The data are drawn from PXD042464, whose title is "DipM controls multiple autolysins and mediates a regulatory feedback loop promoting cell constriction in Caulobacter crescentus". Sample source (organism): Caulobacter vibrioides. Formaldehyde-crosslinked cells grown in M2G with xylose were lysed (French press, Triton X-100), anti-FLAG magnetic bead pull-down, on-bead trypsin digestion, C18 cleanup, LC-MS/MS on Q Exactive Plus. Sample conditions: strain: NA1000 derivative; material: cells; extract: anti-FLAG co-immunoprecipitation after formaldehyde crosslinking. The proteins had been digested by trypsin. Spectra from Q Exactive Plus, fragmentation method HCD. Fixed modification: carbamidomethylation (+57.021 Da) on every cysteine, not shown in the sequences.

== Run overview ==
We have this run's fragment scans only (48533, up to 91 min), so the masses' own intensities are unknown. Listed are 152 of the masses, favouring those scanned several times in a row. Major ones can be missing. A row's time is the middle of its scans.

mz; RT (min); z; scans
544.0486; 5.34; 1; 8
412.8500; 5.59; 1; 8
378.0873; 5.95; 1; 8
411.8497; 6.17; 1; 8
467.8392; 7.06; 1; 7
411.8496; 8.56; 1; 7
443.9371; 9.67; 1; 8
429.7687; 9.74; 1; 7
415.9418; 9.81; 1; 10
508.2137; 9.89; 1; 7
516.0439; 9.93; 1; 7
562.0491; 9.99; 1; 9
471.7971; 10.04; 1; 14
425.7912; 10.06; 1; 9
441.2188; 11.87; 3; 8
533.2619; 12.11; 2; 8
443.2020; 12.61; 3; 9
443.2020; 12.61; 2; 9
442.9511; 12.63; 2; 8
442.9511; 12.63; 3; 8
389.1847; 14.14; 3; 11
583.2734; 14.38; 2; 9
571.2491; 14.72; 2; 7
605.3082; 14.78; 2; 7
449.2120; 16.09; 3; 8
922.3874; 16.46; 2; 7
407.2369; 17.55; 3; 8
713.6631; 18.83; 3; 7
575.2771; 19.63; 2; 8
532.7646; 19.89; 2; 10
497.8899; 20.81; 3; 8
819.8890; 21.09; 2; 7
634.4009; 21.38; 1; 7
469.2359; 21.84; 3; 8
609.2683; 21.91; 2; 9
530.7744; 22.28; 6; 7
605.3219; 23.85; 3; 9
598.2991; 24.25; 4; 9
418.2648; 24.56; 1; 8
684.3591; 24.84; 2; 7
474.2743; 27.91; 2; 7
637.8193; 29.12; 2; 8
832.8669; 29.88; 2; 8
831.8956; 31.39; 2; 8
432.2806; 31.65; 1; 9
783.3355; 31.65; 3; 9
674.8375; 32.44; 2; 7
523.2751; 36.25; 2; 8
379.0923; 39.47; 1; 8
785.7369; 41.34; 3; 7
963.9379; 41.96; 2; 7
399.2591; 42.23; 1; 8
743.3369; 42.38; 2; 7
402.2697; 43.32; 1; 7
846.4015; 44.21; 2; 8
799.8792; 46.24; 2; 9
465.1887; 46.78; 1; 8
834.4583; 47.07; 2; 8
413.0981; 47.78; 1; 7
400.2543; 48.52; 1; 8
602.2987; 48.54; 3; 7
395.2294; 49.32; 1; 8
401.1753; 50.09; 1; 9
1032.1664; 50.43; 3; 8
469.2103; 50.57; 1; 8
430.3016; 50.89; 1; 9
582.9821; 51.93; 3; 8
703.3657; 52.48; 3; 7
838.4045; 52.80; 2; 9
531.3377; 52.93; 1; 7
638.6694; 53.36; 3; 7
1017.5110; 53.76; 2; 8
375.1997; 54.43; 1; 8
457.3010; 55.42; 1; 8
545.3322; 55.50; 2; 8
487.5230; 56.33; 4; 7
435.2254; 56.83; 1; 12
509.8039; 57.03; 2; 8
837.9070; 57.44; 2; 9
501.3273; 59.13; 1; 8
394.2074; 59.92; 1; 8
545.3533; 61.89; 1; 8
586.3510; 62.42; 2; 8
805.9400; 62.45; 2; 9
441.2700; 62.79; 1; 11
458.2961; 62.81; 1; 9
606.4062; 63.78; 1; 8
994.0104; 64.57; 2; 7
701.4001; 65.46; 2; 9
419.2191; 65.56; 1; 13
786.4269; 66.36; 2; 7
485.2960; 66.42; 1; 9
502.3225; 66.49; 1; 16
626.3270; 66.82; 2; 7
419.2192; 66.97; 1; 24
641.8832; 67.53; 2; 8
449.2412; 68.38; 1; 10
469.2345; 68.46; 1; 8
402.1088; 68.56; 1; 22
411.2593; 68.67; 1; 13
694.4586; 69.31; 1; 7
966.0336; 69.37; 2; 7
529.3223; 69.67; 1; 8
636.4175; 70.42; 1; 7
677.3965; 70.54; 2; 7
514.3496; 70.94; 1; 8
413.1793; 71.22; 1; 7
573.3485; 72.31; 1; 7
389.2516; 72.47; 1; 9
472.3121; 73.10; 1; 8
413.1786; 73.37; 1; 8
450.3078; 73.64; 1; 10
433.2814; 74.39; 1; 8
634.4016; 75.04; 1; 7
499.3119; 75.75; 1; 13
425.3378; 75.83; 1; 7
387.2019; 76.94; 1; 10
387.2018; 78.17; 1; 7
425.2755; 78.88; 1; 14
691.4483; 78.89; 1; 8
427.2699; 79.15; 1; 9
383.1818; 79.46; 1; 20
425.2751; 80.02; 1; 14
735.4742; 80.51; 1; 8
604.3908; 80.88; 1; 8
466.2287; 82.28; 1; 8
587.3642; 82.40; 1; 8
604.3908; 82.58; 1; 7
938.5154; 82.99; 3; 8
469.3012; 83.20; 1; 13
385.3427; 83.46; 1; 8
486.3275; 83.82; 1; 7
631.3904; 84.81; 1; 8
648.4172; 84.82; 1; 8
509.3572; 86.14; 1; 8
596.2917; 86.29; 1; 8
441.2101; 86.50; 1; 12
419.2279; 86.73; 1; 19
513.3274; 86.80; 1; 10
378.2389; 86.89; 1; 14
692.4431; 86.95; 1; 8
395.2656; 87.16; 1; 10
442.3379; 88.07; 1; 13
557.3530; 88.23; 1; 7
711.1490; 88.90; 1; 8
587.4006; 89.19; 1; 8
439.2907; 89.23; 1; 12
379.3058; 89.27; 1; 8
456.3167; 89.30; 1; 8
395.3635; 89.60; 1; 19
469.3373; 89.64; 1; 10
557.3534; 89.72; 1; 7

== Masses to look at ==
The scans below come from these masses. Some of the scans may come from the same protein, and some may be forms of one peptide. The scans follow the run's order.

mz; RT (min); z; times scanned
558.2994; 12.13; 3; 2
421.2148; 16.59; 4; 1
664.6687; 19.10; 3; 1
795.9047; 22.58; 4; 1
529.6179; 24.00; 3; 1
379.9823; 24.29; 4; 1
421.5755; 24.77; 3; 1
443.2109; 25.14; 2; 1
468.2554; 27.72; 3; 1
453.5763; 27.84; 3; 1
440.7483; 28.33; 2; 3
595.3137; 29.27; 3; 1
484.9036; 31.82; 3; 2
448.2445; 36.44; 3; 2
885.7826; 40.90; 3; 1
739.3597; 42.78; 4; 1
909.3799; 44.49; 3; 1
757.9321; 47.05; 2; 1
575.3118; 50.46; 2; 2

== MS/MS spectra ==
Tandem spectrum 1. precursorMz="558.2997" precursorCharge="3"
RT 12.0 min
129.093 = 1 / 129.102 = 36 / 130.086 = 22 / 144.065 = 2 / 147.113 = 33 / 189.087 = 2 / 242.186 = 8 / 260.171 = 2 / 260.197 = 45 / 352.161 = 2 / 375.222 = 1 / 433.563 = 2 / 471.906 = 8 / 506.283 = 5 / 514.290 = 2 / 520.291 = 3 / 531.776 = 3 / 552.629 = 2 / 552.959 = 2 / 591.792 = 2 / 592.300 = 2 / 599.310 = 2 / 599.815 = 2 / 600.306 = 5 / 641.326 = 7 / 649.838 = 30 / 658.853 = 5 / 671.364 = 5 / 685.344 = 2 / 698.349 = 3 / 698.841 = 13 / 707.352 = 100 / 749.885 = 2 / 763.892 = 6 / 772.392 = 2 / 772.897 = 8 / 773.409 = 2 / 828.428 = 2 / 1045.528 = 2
Proposed peptide: DTGELRRPHHVDLK
Confidence: good
Assigned peaks: 707.352 b12^2 | 260.197 y2 | 129.102 y1-H2O | 147.113 y1 | 649.838 b11^2 | 130.086 y1-NH3 | 698.841 b12-NH3^2 | 242.186 y2-H2O | 641.326 b11-NH3^2 | 763.892 b13^2 | 600.306 b10^2 | 698.349 b12-H2O^2 | 531.776 b9^2 | 552.959 p-NH3^3 13C | 552.629 p-NH3^3 | 189.087 a2 | 591.792 b10-NH3^2 | 352.161 int(HVD) | 828.428 b7 | 375.222 y3

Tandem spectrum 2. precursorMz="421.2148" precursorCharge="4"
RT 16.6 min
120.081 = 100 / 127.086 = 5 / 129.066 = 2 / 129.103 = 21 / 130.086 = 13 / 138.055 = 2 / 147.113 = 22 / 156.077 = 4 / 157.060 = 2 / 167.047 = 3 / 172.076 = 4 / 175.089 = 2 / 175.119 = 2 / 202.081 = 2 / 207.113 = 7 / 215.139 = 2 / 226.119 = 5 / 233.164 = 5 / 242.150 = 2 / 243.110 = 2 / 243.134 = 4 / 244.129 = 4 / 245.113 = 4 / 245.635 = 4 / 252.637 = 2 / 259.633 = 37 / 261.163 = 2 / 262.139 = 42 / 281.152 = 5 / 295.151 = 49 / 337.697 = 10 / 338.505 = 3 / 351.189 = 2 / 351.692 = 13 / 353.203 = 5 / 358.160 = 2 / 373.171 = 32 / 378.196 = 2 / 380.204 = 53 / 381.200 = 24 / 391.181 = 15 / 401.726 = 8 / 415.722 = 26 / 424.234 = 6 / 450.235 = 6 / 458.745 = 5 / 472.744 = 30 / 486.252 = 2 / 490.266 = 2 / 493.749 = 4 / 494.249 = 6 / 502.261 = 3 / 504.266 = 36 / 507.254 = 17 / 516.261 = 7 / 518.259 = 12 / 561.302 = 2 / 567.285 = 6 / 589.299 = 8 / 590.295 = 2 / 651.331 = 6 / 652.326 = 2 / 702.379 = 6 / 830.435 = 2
Proposed peptide: RSHHALGANSFIEDK
Confidence: firm
Assigned peaks: 120.081 Imm-F | 380.204 b7^2 | 295.151 b5^2 | 262.139 y2 | 259.633 b4^2 | 504.266 y4 | 373.171 y3-H2O | 472.744 b9^2 | 415.722 b8^2 | 381.200 b3 | 147.113 y1 | 129.103 y1-H2O | 507.254 b10-H2O^2 | 391.181 y3 | 130.086 y1-NH3 | 351.692 b6^2 | 518.259 b4 | 589.299 b5 | 516.261 b10^2 | 651.331 y5 | 702.379 b6 | 353.203 a3 | 244.129 y2-H2O | 243.134 int(IE) | 245.113 y2-NH3 | 242.150 int(ALG) | 215.139 int(IE-CO) | 202.081 int(NS) | 243.110 int(GAN) | 252.637 y4^2 | 490.266 a4 | 830.435 b8 | 561.302 a5 | 358.160 int(IED) | 129.066 int(GA) | 486.252 y4-H2O

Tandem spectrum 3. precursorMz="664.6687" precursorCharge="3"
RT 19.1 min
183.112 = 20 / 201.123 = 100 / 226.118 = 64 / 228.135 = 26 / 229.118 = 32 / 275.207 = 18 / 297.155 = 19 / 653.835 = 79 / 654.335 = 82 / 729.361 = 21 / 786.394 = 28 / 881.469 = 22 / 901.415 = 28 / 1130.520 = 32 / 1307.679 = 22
Proposed peptide: EVVQETPQAEDGVTYAKK
Confidence: tentative
Assigned peaks: 201.123 a2 | 654.335 y12^2 13C | 653.835 y12^2 | 226.118 int(PQ) | 229.118 b2 | 228.135 int(VQ) | 881.469 y8 | 297.155 int(PQA) | 275.207 y2

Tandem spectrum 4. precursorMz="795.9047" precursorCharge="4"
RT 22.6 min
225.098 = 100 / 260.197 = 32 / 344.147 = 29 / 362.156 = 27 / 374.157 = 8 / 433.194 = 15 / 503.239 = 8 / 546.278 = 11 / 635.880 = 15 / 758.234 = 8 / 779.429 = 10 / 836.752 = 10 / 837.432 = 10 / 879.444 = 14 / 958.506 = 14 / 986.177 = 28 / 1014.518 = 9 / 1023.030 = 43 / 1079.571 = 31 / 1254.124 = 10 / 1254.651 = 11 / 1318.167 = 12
Proposed peptide: SHHALGAN[+0.9840]SFIEDKDTGELRRPHHVDLK
Confidence: fair
Other contenders: SHHALGANSFIEDKDTGELRRPHHVDLK via the M+1 peak (speculative)
Either deamidation, or the instrument picked a heavier isotope.
Assigned peaks, assuming the first: 225.098 b2 | 1023.030 y17^2 | 260.197 y2 | 1079.571 y18^2 | 344.147 b3-H2O | 986.177 y26^3 | 362.156 b3 | 433.194 b4 | 635.880 y10^2 | 958.506 y16^2 | 1318.167 y23^2 | 546.278 b5 | 779.429 y13^2 | 1254.124 y21^2 | 1014.518 y17-NH3^2 | 503.239 b10-H2O^2

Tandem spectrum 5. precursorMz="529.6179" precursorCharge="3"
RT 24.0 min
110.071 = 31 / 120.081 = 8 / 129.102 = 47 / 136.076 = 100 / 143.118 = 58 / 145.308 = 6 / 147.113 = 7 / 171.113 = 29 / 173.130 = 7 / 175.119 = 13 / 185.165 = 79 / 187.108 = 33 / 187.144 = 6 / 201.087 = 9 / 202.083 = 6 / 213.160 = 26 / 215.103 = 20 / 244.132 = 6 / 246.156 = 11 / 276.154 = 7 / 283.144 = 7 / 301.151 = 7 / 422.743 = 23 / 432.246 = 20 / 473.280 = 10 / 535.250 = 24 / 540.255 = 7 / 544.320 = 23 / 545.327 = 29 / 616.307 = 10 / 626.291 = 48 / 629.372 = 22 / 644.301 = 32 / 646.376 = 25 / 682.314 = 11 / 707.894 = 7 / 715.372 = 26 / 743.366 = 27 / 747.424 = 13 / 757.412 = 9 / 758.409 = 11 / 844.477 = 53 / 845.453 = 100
Proposed peptide: ARDEATVPTTIGVEK
Confidence: firm
Assigned peaks: 844.477 y8 | 626.291 b6-H2O | 129.102 y1-H2O | 644.301 b6 | 545.327 y5 | 743.366 b7 | 715.372 a7 | 646.376 y6 | 422.743 y8^2 | 432.246 y4 | 747.424 y7 | 758.409 y14^2 | 616.307 a6 | 276.154 y2 | 147.113 y1

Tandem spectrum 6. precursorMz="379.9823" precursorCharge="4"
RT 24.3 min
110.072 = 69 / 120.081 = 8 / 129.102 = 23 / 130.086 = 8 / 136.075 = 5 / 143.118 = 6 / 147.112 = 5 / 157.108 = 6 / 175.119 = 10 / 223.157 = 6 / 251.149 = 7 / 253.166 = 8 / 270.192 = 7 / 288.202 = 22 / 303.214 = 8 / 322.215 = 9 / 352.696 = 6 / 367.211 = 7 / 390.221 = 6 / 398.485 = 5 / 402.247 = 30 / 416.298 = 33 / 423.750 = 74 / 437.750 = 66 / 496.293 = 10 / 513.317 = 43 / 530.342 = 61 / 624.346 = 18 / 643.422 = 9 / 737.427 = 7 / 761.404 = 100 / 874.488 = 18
Proposed peptide: HLRPEAGLLNLRK
Confidence: firm
Assigned peaks: 761.404 b7 | 110.072 Imm-H | 437.750 b8^2 | 530.342 y4 | 513.317 y4-NH3 | 416.298 y3 | 129.102 y1-H2O | 874.488 b8 | 643.422 y5 | 322.215 y5^2 | 303.214 y2 | 130.086 y1-NH3 | 270.192 int(LR) | 251.149 b2 | 390.221 b3-NH3 | 223.157 a2 | 352.696 b6^2 | 147.112 y1

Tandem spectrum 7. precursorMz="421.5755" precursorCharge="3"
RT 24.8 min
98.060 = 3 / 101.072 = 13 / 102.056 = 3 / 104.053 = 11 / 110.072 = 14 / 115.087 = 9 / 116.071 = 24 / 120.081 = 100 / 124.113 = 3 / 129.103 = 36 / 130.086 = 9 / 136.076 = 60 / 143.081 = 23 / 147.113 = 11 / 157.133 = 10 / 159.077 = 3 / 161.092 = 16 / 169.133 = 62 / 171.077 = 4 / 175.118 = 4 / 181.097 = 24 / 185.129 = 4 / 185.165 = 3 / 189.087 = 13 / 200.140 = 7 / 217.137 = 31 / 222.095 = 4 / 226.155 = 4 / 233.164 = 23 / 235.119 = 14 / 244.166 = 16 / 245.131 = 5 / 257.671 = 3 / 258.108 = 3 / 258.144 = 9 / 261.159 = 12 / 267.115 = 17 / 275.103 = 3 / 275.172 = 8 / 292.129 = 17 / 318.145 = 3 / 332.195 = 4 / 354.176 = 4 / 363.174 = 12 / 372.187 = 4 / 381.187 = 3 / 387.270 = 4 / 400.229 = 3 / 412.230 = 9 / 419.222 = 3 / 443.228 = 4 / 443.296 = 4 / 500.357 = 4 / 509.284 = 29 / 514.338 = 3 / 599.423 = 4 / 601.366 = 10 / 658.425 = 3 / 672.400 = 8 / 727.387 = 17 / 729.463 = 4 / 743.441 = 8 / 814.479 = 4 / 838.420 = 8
Proposed peptide: STFLAAASAAKPK
Confidence: firm
Assigned peaks: 120.081 Imm-F | 129.103 y1-H2O | 161.092 a2 | 244.166 y2 | 189.087 b2 | 147.113 y1 | 601.366 y6 | 130.086 y1-NH3 | 672.400 y7 | 743.441 y8 | 814.479 y9 | 443.296 y4 | 171.077 b2-H2O | 226.155 y2-H2O | 332.195 int(FLA) | 318.145 b3-H2O | 514.338 y5 | 257.671 y5^2

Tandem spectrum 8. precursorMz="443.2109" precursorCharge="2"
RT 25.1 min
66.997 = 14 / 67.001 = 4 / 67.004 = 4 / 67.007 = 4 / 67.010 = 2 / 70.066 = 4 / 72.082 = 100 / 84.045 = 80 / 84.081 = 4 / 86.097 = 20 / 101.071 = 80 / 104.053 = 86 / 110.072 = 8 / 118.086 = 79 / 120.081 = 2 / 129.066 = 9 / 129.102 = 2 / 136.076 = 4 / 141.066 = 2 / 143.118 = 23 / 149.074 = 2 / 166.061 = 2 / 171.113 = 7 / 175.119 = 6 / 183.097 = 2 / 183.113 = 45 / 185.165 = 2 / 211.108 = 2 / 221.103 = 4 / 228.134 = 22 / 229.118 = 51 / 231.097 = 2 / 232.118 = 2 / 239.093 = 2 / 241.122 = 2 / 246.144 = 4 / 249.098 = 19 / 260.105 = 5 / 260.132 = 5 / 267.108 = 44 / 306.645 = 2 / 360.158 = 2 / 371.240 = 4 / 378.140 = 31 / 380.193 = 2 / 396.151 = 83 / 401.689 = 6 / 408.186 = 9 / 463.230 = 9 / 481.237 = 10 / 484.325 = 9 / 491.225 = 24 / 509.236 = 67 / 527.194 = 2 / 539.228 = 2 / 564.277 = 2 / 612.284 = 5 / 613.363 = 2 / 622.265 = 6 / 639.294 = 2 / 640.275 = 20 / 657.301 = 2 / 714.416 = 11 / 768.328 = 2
Proposed peptide: EHEIMQV
Confidence: firm
Assigned peaks: 72.082 Imm-V | 104.053 Imm-M | 396.151 b3 | 101.071 Imm-Q | 84.045 Imm-E-H2O | 118.086 y1 | 509.236 b4 | 229.118 y2-NH3 | 267.108 b2 | 378.140 b3-H2O | 491.225 b4-H2O | 228.134 y2-H2O | 640.275 b5 | 86.097 Imm-L/I | 249.098 b2-H2O | 481.237 a4 | 110.072 Imm-H | 622.265 b5-H2O | 260.105 int(MQ) | 612.284 a5 | 246.144 y2 | 380.193 int(HEI) | 360.158 y3-NH3 | 768.328 b6

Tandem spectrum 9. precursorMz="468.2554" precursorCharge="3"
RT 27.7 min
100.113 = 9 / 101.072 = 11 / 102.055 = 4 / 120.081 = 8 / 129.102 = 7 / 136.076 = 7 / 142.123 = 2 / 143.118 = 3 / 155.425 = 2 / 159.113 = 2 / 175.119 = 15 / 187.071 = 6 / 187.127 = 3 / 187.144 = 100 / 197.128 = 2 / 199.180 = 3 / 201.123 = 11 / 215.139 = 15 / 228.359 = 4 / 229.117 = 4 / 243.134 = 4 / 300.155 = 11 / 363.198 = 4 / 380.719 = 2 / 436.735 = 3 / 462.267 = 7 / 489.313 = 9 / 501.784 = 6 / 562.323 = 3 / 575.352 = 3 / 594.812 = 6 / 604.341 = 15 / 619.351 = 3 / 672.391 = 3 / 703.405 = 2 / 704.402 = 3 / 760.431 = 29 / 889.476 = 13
Proposed peptide: TIADLEGVDSVKR
Confidence: firm
Assigned peaks: 187.144 a2 | 760.431 y7 | 604.341 y5 | 175.119 y1 | 215.139 b2 | 889.476 y8 | 201.123 int(DL-CO) | 300.155 int(IAD) | 489.313 y4 | 594.812 y11^2 | 187.071 int(AD) | 501.784 y9^2 | 243.134 int(LE) | 229.117 int(DL) | 102.055 Imm-E | 380.719 y7^2 | 703.405 y6 | 197.128 b2-H2O

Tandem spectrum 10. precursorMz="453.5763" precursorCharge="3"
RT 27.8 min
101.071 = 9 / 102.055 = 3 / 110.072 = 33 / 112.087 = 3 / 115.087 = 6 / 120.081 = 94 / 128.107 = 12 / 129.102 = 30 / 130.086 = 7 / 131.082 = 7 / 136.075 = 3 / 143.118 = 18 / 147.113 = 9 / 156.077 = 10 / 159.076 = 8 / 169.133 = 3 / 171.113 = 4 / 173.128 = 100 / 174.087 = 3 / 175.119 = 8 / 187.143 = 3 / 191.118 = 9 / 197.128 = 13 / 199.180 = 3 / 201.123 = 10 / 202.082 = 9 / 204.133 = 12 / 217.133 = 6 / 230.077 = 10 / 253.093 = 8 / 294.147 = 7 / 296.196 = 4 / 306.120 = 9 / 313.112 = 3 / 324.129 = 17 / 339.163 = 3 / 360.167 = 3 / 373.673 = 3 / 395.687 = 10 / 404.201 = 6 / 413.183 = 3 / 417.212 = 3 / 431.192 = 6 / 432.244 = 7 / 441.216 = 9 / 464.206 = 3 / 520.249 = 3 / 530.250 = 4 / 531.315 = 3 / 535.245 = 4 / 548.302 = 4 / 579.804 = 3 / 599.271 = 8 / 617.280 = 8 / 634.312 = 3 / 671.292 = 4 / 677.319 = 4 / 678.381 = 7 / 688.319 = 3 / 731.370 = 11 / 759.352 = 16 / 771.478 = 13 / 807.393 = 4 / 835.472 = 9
Proposed peptide: TVADHPVVVFM[+15.9949]K
Confidence: good
Assigned peaks: 173.128 a2 | 120.081 Imm-F | 110.072 Imm-H | 129.102 y1-H2O | 143.118 int(VA-CO) | 324.129 int(ADH) | 771.478 y7-CH4SO | 197.128 int(PV) | 201.123 b2 | 835.472 y7 | 147.113 y1 | 441.216 y3 | 253.093 int(DH) | 130.086 y1-NH3 | 432.244 p-CH4SO^3 | 294.147 y2 | 171.113 int(VA) | 296.196 int(PVV) | 579.804 y10^2 | 169.133 int(PV-CO)

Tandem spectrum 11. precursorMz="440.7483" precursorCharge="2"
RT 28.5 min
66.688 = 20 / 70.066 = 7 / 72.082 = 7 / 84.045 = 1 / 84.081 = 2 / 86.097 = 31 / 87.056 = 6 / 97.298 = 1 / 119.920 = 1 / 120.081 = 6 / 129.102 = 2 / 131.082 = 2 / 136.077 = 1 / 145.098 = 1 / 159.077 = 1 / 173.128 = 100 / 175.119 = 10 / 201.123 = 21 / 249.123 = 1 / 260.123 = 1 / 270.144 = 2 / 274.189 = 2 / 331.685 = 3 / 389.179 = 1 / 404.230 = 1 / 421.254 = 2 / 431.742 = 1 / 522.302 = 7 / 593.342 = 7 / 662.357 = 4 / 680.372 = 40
Proposed peptide: SLSATFVR
Confidence: firm
Assigned peaks: 173.128 a2 | 680.372 y6 | 86.097 Imm-L/I | 201.123 b2 | 175.119 y1 | 593.342 y5 | 522.302 y4 | 72.082 Imm-V | 120.081 Imm-F | 662.357 y6-H2O | 331.685 y6-H2O^2 | 421.254 y3 | 270.144 b3-H2O | 274.189 y2 | 131.082 int(SA-CO) | 159.077 int(SA) | 249.123 int(TF) | 431.742 p-H2O^2 | 404.230 y3-NH3 | 260.123 int(SAT)

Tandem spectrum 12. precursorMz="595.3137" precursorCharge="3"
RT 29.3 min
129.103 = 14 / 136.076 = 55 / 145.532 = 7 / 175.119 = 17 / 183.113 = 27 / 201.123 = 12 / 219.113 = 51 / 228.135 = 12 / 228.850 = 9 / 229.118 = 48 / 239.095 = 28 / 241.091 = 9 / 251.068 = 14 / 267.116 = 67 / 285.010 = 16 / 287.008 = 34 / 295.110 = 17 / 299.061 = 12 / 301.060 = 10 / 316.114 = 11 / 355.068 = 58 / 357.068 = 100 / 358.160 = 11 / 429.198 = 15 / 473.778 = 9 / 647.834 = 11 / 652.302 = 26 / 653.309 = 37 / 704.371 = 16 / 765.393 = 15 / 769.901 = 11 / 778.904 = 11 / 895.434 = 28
Proposed peptide: IDEALKTKEHEIMQV
Confidence: good
Assigned peaks: 229.118 b2 | 704.371 b12^2 | 429.198 b4 | 201.123 a2 | 228.135 y2-H2O | 769.901 b13^2 | 647.834 b11^2 | 358.160 b3

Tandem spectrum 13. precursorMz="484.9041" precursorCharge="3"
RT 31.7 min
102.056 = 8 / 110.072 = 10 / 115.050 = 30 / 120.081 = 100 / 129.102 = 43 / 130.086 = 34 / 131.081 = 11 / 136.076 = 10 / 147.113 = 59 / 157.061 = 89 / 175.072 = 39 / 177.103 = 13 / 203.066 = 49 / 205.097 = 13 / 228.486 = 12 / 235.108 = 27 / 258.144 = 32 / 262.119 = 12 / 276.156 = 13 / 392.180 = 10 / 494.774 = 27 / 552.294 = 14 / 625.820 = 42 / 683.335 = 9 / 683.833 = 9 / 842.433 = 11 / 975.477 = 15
Proposed peptide: SDFDSLRDQIEK
Confidence: firm
Assigned peaks: 120.081 Imm-F | 147.113 y1 | 203.066 b2 | 129.102 y1-H2O | 625.820 y10^2 | 175.072 a2 | 130.086 y1-NH3 | 258.144 y2-H2O | 494.774 y8^2 | 552.294 y9^2 | 276.156 y2 | 683.833 y11^2 13C | 683.335 y11^2 | 102.056 Imm-E

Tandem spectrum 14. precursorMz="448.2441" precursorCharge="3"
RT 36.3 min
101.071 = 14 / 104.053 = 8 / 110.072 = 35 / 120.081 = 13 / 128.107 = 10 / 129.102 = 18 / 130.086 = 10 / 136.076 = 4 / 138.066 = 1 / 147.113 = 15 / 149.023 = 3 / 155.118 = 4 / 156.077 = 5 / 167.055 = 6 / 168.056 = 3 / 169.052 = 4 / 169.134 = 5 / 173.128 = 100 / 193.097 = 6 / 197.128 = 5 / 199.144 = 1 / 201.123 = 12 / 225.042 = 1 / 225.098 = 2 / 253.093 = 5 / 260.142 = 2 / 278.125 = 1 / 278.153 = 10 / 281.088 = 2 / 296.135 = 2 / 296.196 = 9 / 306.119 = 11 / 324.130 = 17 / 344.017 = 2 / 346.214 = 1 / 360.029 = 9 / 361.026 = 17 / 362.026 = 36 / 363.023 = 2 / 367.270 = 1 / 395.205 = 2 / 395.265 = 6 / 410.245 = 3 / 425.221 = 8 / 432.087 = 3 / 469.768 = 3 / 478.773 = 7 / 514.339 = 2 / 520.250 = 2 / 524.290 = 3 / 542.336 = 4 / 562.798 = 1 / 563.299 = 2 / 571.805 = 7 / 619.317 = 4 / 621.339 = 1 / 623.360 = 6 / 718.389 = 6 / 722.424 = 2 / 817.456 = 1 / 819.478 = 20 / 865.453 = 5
Against scan 10, this peptide measures about 16.00 Da lighter. The peaks in common include that scan's b2 and y1. Moved by the same mass, divided by the ion's charge: scan 10's y2 to 278.153, y3 to 425.221, y7 to 819.478, y10^2 to 571.805.
Proposed peptide: TVADHPVVVFMK
Confidence: firm
Assigned peaks: 173.128 a2 | 110.072 Imm-H | 819.478 y7 | 129.102 y1-H2O | 324.130 int(ADH) | 147.113 y1 | 120.081 Imm-F | 201.123 b2 | 130.086 y1-NH3 | 278.153 y2 | 296.196 int(PVV) | 425.221 y3 | 104.053 Imm-M | 571.805 y10^2 | 478.773 y8^2 | 623.360 y5 | 395.265 int(PVVV) | 197.128 int(PV) | 253.093 int(DH) | 169.134 int(PV-CO) | 542.336 int(PVVVF) | 410.245 y7^2 | 524.290 y4 | 722.424 y6 | 225.098 int(DH-CO) | 260.142 y2-H2O | 562.798 y10-H2O^2 | 346.214 int(VVF) | 199.144 int(VV) | 621.339 y11^2

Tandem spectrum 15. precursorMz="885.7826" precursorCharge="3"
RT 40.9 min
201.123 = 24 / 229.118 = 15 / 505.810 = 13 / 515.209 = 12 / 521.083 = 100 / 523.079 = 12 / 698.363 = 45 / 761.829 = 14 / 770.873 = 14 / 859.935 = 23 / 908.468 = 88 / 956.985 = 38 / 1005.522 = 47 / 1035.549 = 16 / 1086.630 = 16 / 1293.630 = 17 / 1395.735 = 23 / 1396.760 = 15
Proposed peptide: LSSDAATPPPPPEPPPEEPFRADLK
Confidence: good
Assigned peaks: 908.468 y16^2 | 1005.522 y18^2 | 698.363 y12^2 | 956.985 y17^2 | 201.123 b2 | 1395.735 y12 | 859.935 y15^2 | 229.118 int(DL)

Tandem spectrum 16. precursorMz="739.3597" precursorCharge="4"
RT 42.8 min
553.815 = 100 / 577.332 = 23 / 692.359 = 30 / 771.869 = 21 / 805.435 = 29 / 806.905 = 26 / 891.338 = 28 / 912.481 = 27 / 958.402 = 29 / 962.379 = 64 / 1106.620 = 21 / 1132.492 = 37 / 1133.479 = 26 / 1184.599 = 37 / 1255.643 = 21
Proposed peptide: AVAYDRDPEDPIATGQATFMLDSSAGKK
Confidence: good
Assigned peaks: 1184.599 y11 | 1132.492 b10 | 692.359 y7 | 805.435 y8 | 806.905 y16^2 | 577.332 y6 | 1255.643 y12

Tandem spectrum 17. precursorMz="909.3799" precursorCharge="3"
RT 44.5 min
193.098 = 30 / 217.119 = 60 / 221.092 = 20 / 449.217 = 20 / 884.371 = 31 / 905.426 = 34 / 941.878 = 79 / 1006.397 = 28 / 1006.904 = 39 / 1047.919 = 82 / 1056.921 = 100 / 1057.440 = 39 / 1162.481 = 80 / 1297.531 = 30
Proposed peptide: RGDLEEEIDDDEDHVDETPGGWTP
Confidence: good
Assigned peaks: 1056.921 b18^2 | 1047.919 b18-H2O^2 | 1162.481 b21^2 | 941.878 b16^2 | 217.119 y2 | 1006.904 b17^2 13C | 884.371 b15^2 | 1297.531 b23-NH3^2 | 1006.397 b17^2

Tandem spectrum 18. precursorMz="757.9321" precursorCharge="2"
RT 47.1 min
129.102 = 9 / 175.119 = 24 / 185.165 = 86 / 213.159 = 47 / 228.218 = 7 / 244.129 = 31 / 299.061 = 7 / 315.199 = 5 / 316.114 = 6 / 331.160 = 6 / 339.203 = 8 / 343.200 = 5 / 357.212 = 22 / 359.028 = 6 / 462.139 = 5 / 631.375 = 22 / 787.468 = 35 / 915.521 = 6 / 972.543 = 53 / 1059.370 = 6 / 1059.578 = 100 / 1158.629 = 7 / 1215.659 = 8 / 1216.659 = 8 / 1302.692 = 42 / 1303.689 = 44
Proposed peptide: LVSGVSGQGVTELLR
Confidence: firm
Assigned peaks: 1059.578 y10 | 185.165 a2 | 972.543 y9 | 213.159 b2 | 1303.689 y13 13C | 1302.692 y13 | 787.468 y7 | 244.129 int(VSG) | 175.119 y1 | 631.375 y5 | 357.212 b4 | 1216.659 y12 13C | 1215.659 y12 | 339.203 b4-H2O | 1158.629 y11 | 331.160 int(SGVS) | 915.521 y8

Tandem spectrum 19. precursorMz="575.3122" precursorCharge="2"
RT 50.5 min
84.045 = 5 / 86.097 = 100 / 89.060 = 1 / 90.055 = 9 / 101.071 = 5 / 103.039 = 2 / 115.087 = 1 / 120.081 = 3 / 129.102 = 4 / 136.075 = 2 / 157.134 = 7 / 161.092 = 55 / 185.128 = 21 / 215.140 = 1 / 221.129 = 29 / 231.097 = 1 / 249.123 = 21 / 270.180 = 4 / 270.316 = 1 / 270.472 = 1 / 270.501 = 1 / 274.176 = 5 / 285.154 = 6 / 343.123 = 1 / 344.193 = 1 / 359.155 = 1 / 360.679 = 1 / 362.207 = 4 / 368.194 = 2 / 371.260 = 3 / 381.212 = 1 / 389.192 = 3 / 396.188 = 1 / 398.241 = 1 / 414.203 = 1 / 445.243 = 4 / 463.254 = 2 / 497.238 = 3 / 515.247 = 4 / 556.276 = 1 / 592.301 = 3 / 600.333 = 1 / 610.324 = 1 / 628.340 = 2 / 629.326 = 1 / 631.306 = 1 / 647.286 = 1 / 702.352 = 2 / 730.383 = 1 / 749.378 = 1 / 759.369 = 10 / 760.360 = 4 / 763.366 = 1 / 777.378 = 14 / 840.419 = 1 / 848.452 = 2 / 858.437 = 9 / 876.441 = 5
Proposed peptide: TFLTEQGVIAA
Confidence: firm
Assigned peaks: 86.097 Imm-L/I | 161.092 y2 | 221.129 a2 | 249.123 b2 | 185.128 int(IA) | 777.378 b7 | 759.369 b7-H2O | 90.055 y1 | 858.437 b8-H2O | 157.134 int(IA-CO) | 285.154 int(QGV) | 274.176 y3 | 876.441 b8 | 101.071 Imm-Q | 84.045 Imm-E-H2O | 362.207 b3 | 445.243 b4-H2O | 270.180 int(GVI) | 592.301 b5 | 120.081 Imm-F | 702.352 b6-H2O | 848.452 a8 | 463.254 b4 | 749.378 a7 | 215.140 int(LT) | 359.155 int(TEQ) | 398.241 int(QGVI) | 344.193 b3-H2O | 231.097 int(TE)

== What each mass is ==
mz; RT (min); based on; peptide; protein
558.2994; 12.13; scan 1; DTGELRRPHHVDLK; rpmF
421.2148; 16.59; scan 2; RSHHALGANSFIEDK; rpmF
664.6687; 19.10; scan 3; EVVQETPQAEDGVTYAKK (uncertain); fmt, if the peptide is right
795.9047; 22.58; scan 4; SHHALGAN[+0.9840]SFIEDKDTGELRRPHHVDLK (uncertain); rpmF
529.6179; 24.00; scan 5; ARDEATVPTTIGVEK; gloB
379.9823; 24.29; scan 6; HLRPEAGLLNLRK; leuB
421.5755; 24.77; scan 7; STFLAAASAAKPK; cgtA
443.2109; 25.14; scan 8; EHEIMQV; frr
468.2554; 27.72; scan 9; TIADLEGVDSVKR; chlI
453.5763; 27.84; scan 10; TVADHPVVVFM[+15.9949]K; Glutaredoxin (A0A0H3CA63)
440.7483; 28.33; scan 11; SLSATFVR; rpsD
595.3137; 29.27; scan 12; IDEALKTKEHEIMQV; frr
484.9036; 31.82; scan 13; SDFDSLRDQIEK; fljK
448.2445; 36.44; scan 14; TVADHPVVVFMK; Glutaredoxin (A0A0H3CA63)
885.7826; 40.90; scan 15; LSSDAATPPPPPEPPPEEPFRADLK; pbpC
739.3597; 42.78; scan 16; AVAYDRDPEDPIATGQATFMLDSSAGKK; PaaI-family thioesterase (A0A0H3CE86)
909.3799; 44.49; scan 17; RGDLEEEIDDDEDHVDETPGGWTP; cgtA
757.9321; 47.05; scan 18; LVSGVSGQGVTELLR; cgtA
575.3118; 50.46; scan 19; TFLTEQGVIAA; Glutaredoxin (A0A0H3CA63)

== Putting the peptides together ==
- Scans 1, 2 and 4: 3 peptides of Large ribosomal subunit protein bL32 (rpmF, B8GW65). These scans cover residues 17-45 of its 60 residues.
- Scans 7, 17 and 18: 3 peptides of GTPase Obg/CgtA (cgtA, B8GYI7). These scans cover residues 173-185, 307-321 and 331-354 of its 354 residues.
- Scans 8 and 12: 2 peptides of Ribosome-recycling factor (frr, B8GWS0). These scans cover residues 174-188 of its 188 residues.
- Scans 10, 14 and 19: 2 peptides of Glutaredoxin (CCNA_02591, A0A0H3CA63). These scans cover residues 16-27 and 103-113 of its 113 residues.